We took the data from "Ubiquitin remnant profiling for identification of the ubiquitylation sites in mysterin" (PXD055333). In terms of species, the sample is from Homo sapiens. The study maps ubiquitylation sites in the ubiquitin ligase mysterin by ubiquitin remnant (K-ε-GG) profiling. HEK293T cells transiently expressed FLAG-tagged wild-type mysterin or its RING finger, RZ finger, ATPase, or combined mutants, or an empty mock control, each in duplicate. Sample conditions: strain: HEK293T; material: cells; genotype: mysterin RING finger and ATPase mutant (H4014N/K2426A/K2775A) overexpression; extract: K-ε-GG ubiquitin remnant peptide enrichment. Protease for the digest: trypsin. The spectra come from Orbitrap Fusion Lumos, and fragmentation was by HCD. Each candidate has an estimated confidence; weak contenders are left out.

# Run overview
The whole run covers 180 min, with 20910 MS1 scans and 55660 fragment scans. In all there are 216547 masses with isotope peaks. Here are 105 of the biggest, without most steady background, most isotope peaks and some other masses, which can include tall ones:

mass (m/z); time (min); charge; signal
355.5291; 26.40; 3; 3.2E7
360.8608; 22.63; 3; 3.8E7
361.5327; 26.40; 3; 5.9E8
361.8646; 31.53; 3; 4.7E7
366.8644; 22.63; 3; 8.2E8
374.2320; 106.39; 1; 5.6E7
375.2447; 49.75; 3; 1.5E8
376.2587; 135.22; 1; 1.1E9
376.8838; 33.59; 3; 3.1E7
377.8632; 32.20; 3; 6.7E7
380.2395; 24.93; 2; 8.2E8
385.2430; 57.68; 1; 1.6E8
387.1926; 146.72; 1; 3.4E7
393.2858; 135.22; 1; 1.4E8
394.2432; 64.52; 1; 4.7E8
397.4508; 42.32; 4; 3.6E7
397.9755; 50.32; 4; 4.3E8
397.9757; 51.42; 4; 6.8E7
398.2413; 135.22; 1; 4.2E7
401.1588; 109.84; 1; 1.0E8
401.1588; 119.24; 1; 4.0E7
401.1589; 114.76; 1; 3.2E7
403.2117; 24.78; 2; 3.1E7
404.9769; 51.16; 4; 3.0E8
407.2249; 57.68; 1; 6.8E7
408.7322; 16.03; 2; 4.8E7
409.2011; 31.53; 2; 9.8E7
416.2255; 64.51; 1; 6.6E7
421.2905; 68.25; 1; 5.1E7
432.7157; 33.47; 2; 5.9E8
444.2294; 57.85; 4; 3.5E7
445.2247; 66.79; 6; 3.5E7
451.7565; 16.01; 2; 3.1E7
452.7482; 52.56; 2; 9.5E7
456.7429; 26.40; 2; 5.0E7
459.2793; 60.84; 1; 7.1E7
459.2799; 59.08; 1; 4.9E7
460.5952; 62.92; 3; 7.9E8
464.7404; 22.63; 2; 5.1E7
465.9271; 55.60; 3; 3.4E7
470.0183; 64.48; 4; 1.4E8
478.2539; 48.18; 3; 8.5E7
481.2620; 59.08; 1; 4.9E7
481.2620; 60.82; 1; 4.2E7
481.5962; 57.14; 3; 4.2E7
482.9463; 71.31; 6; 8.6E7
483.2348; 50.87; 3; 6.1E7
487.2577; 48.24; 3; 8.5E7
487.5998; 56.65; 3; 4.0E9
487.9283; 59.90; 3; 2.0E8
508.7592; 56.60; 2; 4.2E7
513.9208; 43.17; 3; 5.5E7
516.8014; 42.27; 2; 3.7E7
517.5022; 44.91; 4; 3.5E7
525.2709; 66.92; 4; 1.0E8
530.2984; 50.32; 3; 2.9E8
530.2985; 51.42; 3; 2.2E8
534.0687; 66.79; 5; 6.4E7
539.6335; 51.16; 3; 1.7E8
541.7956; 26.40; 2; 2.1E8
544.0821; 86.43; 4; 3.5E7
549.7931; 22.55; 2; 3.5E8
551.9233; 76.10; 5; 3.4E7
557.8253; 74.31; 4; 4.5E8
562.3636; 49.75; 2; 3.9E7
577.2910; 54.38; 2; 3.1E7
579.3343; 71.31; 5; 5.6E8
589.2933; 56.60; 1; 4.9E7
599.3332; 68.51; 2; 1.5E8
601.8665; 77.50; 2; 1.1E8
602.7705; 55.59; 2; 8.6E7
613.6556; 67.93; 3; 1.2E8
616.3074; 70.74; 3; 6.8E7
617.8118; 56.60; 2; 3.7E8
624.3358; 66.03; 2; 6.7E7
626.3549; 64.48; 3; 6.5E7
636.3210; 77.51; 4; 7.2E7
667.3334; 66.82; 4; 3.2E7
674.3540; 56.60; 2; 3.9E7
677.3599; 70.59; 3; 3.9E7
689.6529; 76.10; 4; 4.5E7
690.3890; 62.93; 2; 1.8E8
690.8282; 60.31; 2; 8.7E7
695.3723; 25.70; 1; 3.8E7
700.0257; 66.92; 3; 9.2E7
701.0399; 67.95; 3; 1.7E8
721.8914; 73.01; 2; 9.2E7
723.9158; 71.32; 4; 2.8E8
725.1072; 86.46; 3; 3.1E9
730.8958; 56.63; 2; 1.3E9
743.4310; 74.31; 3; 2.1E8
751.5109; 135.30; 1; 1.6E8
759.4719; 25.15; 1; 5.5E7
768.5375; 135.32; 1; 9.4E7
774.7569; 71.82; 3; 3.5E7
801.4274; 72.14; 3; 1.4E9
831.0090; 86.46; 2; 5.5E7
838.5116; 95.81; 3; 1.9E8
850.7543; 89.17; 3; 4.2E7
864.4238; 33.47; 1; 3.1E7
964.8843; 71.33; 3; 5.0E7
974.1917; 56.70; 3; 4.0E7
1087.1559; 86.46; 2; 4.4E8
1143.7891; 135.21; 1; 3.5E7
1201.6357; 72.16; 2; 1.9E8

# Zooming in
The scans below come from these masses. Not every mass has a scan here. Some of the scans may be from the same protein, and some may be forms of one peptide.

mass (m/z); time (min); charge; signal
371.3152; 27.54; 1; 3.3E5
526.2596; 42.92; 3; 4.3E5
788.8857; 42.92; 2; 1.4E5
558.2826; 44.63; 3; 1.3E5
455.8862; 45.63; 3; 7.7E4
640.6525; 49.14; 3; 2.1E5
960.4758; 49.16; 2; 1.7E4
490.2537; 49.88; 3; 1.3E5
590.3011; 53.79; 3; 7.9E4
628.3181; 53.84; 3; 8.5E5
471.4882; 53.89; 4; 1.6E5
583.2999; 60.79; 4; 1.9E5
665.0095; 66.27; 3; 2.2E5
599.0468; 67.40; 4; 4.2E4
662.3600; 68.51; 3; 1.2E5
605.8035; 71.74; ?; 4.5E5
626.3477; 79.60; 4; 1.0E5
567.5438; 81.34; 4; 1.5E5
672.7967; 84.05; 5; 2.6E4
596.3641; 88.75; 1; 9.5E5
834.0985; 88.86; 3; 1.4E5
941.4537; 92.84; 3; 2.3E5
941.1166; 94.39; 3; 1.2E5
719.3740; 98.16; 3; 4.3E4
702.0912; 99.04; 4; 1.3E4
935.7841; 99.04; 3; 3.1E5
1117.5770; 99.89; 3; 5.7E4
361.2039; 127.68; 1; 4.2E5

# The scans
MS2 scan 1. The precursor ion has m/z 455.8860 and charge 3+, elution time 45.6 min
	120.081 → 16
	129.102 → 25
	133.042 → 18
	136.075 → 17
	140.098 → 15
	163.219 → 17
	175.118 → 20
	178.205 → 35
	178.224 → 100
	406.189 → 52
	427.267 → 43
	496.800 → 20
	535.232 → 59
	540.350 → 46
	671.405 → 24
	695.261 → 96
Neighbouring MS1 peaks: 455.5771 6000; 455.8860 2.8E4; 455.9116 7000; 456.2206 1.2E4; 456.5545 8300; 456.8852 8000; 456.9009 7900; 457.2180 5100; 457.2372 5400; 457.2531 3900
Leading candidate: K[+114.0429]ALLMC[+57.0215]EAC[+57.0215]R
Posterior probability: 0.99
Competing matches: -
From: Replication factor C subunit 3 (RFC3, P40938)
Identified fragments:
y1 175.118
y3 406.189
y4 535.232
y5 695.261
b3 427.267
b4 540.350
immonium C(cam) 133.042

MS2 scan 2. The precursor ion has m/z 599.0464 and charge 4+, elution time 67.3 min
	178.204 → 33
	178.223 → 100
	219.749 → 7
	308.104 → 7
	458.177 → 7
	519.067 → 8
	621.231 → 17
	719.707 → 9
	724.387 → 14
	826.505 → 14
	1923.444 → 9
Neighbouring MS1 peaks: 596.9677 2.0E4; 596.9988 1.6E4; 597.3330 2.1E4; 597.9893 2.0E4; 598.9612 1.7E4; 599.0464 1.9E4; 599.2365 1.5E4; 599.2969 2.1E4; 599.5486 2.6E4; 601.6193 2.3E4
Leading candidate: NPMDYPVEDAFC[+57.0215]KPQLVK[+114.0429]K
Posterior probability: 0.55
Competing matches: -
From: Retinoic acid-induced protein 3 (GPRC5A, Q8NFJ5), if the peptide is right
Identified fragments:
y6 826.505
y11^2+ 724.387
b4 458.177
b5 621.231

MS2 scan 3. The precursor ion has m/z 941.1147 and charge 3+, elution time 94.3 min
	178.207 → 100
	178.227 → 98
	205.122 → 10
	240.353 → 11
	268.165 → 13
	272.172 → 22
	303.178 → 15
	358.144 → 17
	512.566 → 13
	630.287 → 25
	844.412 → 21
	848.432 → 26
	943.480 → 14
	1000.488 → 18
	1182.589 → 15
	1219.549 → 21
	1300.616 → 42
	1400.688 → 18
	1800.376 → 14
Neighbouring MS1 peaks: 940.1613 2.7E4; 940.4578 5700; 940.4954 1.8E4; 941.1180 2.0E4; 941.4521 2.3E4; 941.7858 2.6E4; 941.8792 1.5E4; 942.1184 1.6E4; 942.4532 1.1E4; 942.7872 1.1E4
Leading candidate: AGM[+15.9949]FVSK[+114.0429]FFGGYVPEMVLTPDDQR
Posterior probability: 0.60
Competing matches: -
From: Methionine--tRNA ligase, cytoplasmic (MARS1, P56192), if the peptide is right
Identified fragments:
y2 303.178
y5 630.287
y7 844.412
y8 943.480
y11 1300.616
int PEM 358.144

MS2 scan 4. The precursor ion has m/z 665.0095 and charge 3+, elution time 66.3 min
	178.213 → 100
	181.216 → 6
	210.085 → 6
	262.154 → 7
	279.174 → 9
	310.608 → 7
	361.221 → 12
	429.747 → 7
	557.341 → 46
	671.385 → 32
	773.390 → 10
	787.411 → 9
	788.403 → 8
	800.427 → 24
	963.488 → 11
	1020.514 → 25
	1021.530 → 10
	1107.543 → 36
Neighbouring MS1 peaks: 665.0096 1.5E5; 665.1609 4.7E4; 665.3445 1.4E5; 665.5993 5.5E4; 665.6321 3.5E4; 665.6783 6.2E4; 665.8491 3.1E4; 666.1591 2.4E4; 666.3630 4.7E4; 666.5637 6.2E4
Leading candidate: VSK[+114.0429]SAWLSGYENPVVSR
Posterior probability: 0.99
Competing matches: -
From: a variant or close relative of Prolyl 4-hydroxylase subunit alpha-1 (P4HA1, P13674)
Identified fragments:
y2 262.154
y3 361.221
y5 557.341
y5^2+ 279.174
y6 671.385
y7 800.427
y8 963.488
y9 1020.514
y10 1107.543
b6 773.390

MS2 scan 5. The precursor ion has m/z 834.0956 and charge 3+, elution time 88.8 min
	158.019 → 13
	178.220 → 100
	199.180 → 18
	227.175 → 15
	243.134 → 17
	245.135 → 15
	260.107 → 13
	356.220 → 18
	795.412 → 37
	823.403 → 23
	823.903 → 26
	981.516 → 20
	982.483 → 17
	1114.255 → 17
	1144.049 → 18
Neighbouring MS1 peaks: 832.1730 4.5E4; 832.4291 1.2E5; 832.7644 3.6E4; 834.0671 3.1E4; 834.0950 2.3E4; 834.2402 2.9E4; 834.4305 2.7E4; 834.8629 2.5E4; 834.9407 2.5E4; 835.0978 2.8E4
Leading candidate: ILELEGISPEYFQSVSFSGK[+114.0429]R
Posterior probability: 0.90
Competing matches: -
From: MAP3K12-binding inhibitory protein 1 (MBIP, Q9NS73)
Identified fragments:
y6 795.412
y8 981.516
y13^2+ 823.403
b2 227.175
b3 356.220
a2 199.180
y13^2+ iso1 823.903

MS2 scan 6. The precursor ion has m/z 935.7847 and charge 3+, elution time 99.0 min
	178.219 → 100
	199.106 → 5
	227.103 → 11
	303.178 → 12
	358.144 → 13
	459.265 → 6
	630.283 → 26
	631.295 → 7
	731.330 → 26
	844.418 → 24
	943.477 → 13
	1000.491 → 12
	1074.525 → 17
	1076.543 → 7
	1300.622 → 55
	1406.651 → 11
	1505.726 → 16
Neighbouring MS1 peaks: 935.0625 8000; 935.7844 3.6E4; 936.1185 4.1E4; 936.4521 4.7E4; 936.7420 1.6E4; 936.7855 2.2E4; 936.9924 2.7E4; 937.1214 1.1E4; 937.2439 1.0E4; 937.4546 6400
Leading candidate: AGMFVSK[+114.0429]FFGGYVPEMVLTPDDQR
Posterior probability: 0.90
Competing matches: -
From: Methionine--tRNA ligase, cytoplasmic (MARS1, P56192)
Identified fragments:
y2 303.178
y5 630.283
y6 731.330
y7 844.418
y8 943.477
y9 1074.525
y11 1300.622
b12 1406.651
b13 1505.726
int TP 199.106
int PE 227.103
int PEM 358.144

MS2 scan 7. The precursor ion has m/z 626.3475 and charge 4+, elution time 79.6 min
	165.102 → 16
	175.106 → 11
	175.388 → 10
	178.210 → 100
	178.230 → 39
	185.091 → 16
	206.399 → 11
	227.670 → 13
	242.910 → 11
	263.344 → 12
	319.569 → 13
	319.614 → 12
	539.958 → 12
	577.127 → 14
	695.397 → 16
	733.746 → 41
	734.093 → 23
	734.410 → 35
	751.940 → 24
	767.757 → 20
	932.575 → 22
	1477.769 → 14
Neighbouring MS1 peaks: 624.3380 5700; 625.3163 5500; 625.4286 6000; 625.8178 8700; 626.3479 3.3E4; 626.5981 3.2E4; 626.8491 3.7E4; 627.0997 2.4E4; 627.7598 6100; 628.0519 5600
Leading candidate: TTTPQQTK[+114.0429]ITQDIFQQLLKR
Posterior probability: 0.60
Competing matches: -
From: Methionine--tRNA ligase, cytoplasmic (MARS1, P56192), if the peptide is right
Identified fragments:
y7 932.575
y11^2+ 695.397
y12^2+ 751.940
y17^3+ 733.746
b2-18 185.091
a2 175.106

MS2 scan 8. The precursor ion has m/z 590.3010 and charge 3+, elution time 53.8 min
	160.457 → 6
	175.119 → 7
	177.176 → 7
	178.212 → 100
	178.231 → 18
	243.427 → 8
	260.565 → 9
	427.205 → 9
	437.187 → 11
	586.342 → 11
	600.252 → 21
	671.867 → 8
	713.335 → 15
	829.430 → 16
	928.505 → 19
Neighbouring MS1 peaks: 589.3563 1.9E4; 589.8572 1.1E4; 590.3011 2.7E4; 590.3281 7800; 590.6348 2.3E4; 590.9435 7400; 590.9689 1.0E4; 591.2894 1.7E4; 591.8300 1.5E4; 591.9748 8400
Leading candidate: HGNQYIQVNEPWKR
Posterior probability: 0.99
Competing matches: -
From: Methionine--tRNA ligase, cytoplasmic (MARS1, P56192)
Identified fragments:
y1 175.119
y4 586.342
y6 829.430
y7 928.505
b4 437.187
b5 600.252
b6 713.335

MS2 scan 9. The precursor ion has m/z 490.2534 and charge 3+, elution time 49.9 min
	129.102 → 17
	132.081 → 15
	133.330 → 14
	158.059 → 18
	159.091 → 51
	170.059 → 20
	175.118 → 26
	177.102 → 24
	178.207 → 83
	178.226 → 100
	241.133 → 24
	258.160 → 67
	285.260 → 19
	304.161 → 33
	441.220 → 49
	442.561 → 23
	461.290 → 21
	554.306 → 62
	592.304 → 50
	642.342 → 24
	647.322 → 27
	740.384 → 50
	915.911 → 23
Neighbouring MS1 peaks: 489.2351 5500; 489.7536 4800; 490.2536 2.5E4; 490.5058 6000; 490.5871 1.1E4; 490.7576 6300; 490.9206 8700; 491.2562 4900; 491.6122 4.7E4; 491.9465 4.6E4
Leading candidate: WVSNK[+114.0429]WLHER
Posterior probability: 0.99
Competing matches: -
From: Prolyl 4-hydroxylase subunit alpha-1 (P4HA1, P13674)
Identified fragments:
y1 175.118
y2 304.161
y3 441.220
y4 554.306
y5 740.384
y8^2+ 592.304
a2 258.160
immonium W 159.091

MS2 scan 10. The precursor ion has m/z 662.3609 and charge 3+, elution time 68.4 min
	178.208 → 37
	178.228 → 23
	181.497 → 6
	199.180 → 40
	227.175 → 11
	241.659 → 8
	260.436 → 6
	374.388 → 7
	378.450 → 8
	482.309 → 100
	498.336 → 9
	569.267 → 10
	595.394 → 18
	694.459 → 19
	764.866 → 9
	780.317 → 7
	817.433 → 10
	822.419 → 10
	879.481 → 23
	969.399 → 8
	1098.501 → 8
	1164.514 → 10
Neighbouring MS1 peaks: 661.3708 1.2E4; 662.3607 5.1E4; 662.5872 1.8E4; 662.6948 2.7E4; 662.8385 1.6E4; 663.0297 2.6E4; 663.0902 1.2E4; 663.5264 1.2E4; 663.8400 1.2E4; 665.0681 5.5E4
Leading candidate: LILC[+57.0215]C[+57.0215]NSTSK[+114.0429]VIPPIR
Posterior probability: 0.90
Competing matches: -
From: Replication factor C subunit 3 (RFC3, P40938)
Identified fragments:
y4 482.309
y4^2+ 241.659
y5 595.394
y6 694.459
b2 227.175
a2 199.180

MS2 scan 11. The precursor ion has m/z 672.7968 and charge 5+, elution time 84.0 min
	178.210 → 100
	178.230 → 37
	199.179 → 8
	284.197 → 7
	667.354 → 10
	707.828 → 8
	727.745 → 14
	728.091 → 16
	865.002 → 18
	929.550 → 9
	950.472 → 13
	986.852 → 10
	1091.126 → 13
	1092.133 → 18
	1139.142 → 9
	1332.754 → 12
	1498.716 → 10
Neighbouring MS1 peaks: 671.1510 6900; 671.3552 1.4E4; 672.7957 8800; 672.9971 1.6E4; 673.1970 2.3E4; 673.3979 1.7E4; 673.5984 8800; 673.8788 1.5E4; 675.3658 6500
Leading candidate: unidentified

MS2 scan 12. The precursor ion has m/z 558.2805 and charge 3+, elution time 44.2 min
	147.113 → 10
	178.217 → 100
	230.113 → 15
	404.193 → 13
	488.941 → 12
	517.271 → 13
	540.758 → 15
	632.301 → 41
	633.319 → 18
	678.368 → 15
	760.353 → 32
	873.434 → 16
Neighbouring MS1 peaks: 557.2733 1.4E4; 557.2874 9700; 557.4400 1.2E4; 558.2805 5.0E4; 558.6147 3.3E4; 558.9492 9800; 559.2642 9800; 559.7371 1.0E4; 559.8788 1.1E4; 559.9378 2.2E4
Leading candidate: TQEK[+114.0429]AQLQDLNDR
Posterior probability: 0.99
Competing matches: -
From: Neurofilament light polypeptide (NEFL, P07196)
Identified fragments:
y3 404.193
y4 517.271
y5 632.301
y6 760.353
y7 873.434
b2 230.113

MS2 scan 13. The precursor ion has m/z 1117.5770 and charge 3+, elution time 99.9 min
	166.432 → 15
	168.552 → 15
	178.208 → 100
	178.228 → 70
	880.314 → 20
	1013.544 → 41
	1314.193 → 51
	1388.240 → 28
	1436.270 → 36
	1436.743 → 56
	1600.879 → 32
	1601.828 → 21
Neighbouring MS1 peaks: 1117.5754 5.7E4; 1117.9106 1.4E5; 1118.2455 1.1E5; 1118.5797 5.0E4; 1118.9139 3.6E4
Leading candidate: STGSFPFPYVLEPLGASPSETSKLQQLVEK[+114.0429]
Posterior probability: 0.35
Competing matches: STGSFPFPYVLEPLGASPSETSK[+114.0429]LQQLVEK (0.20)
From: Sal-like protein 2 (SALL2, Q9Y467), if the peptide is right
Identified fragments for the first candidate:
y13 1600.879
y18^2+ 1013.544
y23^2+ 1314.193
y25^2+ 1436.270

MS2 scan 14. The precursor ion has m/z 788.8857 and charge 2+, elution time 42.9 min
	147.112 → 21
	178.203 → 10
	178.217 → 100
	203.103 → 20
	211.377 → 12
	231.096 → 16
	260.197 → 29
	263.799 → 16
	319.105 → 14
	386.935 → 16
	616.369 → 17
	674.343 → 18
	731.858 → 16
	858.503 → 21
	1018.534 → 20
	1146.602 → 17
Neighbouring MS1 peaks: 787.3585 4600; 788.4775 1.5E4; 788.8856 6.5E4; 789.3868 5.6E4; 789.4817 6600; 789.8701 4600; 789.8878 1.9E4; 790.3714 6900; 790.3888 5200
Leading candidate: TEAEQC[+57.0215]K[+114.0429]NLELK
Posterior probability: 0.99
Competing matches: -
From: U5 small nuclear ribonucleoprotein 200 kDa helicase (SNRNP200, O75643)
Identified fragments:
y1 147.112
y2 260.197
y5 616.369
y6 858.503
y7 1018.534
y8 1146.602
b2 231.096
a2 203.103

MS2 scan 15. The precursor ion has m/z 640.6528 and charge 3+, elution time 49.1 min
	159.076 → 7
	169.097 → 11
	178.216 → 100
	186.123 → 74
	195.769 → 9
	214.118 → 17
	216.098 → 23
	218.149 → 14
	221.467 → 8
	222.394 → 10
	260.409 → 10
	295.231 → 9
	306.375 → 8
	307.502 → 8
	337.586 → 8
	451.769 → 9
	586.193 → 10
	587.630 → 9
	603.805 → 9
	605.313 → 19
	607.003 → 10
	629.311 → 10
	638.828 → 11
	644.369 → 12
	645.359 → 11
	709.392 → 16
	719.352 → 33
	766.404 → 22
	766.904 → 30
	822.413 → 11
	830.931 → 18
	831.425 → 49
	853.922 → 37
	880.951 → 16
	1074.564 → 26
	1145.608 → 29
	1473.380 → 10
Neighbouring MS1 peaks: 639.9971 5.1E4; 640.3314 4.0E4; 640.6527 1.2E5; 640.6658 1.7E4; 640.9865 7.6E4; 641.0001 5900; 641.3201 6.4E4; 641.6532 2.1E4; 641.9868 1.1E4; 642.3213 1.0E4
Leading candidate: NVSQSQMAK[+114.0429]LNQQMAK
Posterior probability: 0.90
Competing matches: -
From: Signal recognition particle subunit SRP54 (SRP54, P61011)
Identified fragments:
y2 218.149
y5 605.313
y6 719.352
y8 1074.564
y9 1145.608
y10^2+ 638.828
y14^2+ 853.922
b2 214.118
a2 186.123

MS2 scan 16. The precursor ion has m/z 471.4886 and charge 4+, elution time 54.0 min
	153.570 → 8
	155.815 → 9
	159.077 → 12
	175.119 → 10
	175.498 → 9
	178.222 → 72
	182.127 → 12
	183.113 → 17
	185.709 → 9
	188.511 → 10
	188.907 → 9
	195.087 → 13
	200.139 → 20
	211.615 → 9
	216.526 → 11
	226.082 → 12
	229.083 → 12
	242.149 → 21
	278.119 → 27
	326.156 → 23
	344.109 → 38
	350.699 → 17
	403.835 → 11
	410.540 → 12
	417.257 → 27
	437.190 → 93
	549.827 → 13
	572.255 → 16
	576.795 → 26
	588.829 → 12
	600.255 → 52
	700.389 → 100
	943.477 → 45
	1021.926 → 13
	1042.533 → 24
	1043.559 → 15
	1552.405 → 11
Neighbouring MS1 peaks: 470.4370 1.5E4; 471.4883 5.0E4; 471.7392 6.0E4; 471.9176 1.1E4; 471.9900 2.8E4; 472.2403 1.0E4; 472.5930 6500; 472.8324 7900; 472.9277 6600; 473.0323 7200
Against scan 8, this peptide measures about 114.04 Da heavier. The peaks in common include scan 8's b4, b5 and y1. Shifted by that mass: that scan's y4 to 700.389, y6 to 943.477, y7 to 1042.533.
Leading candidate: HGNQYIQVNEPWK[+114.0429]R
Posterior probability: 0.99
Competing matches: -
From: Methionine--tRNA ligase, cytoplasmic (MARS1, P56192)
Identified fragments:
y1 175.119
y2 417.257
y4 700.389
y4^2+ 350.699
y6 943.477
y7 1042.533
b2 195.087
b4 437.190
b5 600.255
y8-18^2+ 576.795
a5 572.255
int IQ 242.149

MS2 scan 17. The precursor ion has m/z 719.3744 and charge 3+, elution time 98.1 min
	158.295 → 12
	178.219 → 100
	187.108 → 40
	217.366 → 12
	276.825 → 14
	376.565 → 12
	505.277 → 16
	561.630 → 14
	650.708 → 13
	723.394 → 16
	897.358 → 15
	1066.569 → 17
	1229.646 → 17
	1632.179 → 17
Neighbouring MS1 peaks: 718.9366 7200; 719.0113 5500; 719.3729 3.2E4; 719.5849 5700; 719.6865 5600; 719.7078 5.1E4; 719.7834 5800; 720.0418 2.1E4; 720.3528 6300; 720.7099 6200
Leading candidate: DVQELLTQYTK[+114.0429]FAQMVK
Posterior probability: 0.90
Competing matches: -
From: Signal recognition particle subunit SRP54 (SRP54, P61011)
Identified fragments:
y4 505.277
y6 723.394
y8 1066.569
y9 1229.646
a2 187.108

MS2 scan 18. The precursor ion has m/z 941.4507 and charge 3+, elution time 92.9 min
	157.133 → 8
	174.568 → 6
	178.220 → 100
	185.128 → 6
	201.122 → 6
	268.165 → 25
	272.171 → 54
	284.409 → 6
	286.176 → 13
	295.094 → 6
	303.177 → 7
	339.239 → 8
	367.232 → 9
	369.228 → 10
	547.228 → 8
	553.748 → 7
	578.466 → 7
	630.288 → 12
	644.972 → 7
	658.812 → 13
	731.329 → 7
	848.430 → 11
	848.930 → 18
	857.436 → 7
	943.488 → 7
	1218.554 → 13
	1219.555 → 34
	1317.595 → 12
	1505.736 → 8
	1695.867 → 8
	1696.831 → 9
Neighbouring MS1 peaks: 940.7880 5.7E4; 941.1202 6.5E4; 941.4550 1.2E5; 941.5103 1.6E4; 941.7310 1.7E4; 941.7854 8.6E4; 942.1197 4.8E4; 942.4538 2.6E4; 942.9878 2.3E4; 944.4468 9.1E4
Leading candidate: AGMFVSK[+114.0429]FFGGYVPEM[+15.9949]VLTPDDQR as its M+1 isotope
Posterior probability: 0.90
Competing matches: -
From: Methionine--tRNA ligase, cytoplasmic (MARS1, P56192)
Identified fragments:
y2 303.177
y5 630.288
y6 731.329
y8 943.488
y10 1219.555
y11^2+ 658.812
b13 1505.736

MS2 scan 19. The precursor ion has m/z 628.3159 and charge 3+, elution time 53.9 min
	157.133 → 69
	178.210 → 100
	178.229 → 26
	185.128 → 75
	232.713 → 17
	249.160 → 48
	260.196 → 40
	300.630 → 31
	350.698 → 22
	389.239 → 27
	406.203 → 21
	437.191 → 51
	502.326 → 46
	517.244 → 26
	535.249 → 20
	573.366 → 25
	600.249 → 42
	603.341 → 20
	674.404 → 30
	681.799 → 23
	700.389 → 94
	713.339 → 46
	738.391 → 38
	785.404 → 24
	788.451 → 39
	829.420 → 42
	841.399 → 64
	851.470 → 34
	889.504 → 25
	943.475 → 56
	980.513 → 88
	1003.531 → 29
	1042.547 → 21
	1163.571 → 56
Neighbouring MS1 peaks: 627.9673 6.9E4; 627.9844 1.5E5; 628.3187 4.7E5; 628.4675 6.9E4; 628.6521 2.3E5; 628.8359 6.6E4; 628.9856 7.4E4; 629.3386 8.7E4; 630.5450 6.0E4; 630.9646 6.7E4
The same neutral mass as scan 16, in a different charge state and at about the same time. Shared peaks include scan 16's b4, b5, y4, y4^2+, y6 and y7.
Leading candidate: HGNQYIQVNEPWK[+114.0429]R
Posterior probability: 0.99
Competing matches: -
From: Methionine--tRNA ligase, cytoplasmic (MARS1, P56192)
Identified fragments:
y3 603.341
y4 700.389
y4^2+ 350.698
y5 829.420
y6 943.475
y7 1042.547
b4 437.191
b5 600.249
b5^2+ 300.630
b6 713.339
b7 841.399

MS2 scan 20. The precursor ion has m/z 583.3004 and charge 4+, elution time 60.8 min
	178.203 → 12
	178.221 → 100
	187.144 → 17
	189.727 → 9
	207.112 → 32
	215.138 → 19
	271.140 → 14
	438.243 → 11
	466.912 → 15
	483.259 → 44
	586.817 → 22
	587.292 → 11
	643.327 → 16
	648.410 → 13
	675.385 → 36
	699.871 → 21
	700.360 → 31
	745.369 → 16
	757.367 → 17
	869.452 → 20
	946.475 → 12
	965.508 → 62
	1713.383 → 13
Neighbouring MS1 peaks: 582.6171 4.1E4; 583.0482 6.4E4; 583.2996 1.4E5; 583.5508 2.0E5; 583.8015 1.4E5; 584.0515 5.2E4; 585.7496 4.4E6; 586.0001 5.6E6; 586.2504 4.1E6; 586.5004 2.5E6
Leading candidate: LTSTATK[+114.0429]DPEGFVGHPVNAFK
Posterior probability: 0.90
Competing matches: -
From: Prolyl 4-hydroxylase subunit alpha-1 (P4HA1, P13674)
Identified fragments:
y6 675.385
y8 869.452
y11^2+ 586.817
y13^2+ 699.871
y13^3+ 466.912
y14^2+ 757.367
y17^3+ 643.327
b2 215.138
a2 187.144

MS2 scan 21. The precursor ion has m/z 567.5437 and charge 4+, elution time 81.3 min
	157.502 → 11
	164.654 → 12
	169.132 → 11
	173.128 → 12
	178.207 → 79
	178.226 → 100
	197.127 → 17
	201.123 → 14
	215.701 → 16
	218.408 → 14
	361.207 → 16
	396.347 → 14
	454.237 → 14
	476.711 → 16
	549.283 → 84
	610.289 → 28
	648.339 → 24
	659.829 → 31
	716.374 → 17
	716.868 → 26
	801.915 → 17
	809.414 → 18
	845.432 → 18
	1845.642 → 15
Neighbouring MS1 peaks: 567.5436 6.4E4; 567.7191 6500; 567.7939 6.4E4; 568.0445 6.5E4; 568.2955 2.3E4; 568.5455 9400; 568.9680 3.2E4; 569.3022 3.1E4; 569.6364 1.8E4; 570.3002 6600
Leading candidate: VPAPSIEDIC[+57.0215]HVLSTVC[+57.0215]K[+114.0429]K
Posterior probability: 0.80
Competing matches: VPAPSIEDIC[+57.0215]HVLSTVC[+57.0215]KK[+114.0429] (0.10)
From: Replication factor C subunit 3 (RFC3, P40938)
Identified fragments for the first candidate:
y3 549.283
y4 648.339
b2 197.127
b8 809.414
b11^2+ 610.289
b12^2+ 659.829
b13^2+ 716.374
a2 169.132

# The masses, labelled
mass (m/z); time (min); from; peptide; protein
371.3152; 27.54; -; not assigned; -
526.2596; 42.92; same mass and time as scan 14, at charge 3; TEAEQC[+57.0215]K[+114.0429]NLELK; SNRNP200
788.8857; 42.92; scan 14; TEAEQC[+57.0215]K[+114.0429]NLELK; SNRNP200
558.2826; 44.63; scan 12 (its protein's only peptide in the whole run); TQEK[+114.0429]AQLQDLNDR; NEFL (rests on one peptide)
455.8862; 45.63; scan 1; K[+114.0429]ALLMC[+57.0215]EAC[+57.0215]R; RFC3
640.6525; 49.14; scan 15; NVSQSQMAK[+114.0429]LNQQMAK; SRP54
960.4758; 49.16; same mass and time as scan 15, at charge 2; NVSQSQMAK[+114.0429]LNQQMAK; SRP54
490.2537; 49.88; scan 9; WVSNK[+114.0429]WLHER; P4HA1
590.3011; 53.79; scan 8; HGNQYIQVNEPWKR; MARS1
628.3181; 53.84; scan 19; HGNQYIQVNEPWK[+114.0429]R; MARS1
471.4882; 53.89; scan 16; HGNQYIQVNEPWK[+114.0429]R; MARS1
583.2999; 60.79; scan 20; LTSTATK[+114.0429]DPEGFVGHPVNAFK; P4HA1
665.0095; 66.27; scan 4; VSK[+114.0429]SAWLSGYENPVVSR; a variant or close relative of P4HA1
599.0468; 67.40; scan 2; NPMDYPVEDAFC[+57.0215]KPQLVK[+114.0429]K (uncertain); GPRC5A, if the peptide is right
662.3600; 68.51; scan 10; LILC[+57.0215]C[+57.0215]NSTSK[+114.0429]VIPPIR; RFC3
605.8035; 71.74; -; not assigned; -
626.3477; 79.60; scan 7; TTTPQQTK[+114.0429]ITQDIFQQLLKR (uncertain); MARS1, if the peptide is right
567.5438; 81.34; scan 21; VPAPSIEDIC[+57.0215]HVLSTVC[+57.0215]K[+114.0429]K (site uncertain); RFC3
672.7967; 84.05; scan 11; not assigned; -
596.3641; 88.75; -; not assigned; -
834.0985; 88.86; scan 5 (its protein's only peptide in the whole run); ILELEGISPEYFQSVSFSGK[+114.0429]R; MBIP (rests on one peptide)
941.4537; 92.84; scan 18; AGMFVSK[+114.0429]FFGGYVPEM[+15.9949]VLTPDDQR as its M+1 isotope; MARS1
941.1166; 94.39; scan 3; AGM[+15.9949]FVSK[+114.0429]FFGGYVPEMVLTPDDQR (uncertain); MARS1, if the peptide is right
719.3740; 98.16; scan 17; DVQELLTQYTK[+114.0429]FAQMVK; SRP54
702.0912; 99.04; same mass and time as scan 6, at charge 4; AGMFVSK[+114.0429]FFGGYVPEMVLTPDDQR; MARS1
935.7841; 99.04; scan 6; AGMFVSK[+114.0429]FFGGYVPEMVLTPDDQR; MARS1
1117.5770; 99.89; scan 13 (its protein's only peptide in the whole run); STGSFPFPYVLEPLGASPSETSKLQQLVEK[+114.0429] (only a guess); SALL2, if the peptide is right (rests on one peptide)
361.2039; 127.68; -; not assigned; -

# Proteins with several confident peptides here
- Scans 1, 10 and 21: 3 peptides of Replication factor C subunit 3 (RFC3, P40938). These scans cover residues 161-176, 184-202 and 225-234 of its 356 residues.
- Scans 4, 9 and 20: 3 peptides of Prolyl 4-hydroxylase subunit alpha-1 (P4HA1, P13674) or of its close relatives.
- Scans 6, 8, 16, 18 and 19: 2 peptides of Methionine--tRNA ligase, cytoplasmic (MARS1, P56192). These scans cover residues 657-680 and 714-727 of its 900 residues. Scans 3 and 7 may belong here too.
- Scans 15 and 17: 2 peptides of Signal recognition particle subunit SRP54 (SRP54, P61011). These scans cover residues 416-432 and 449-464 of its 504 residues.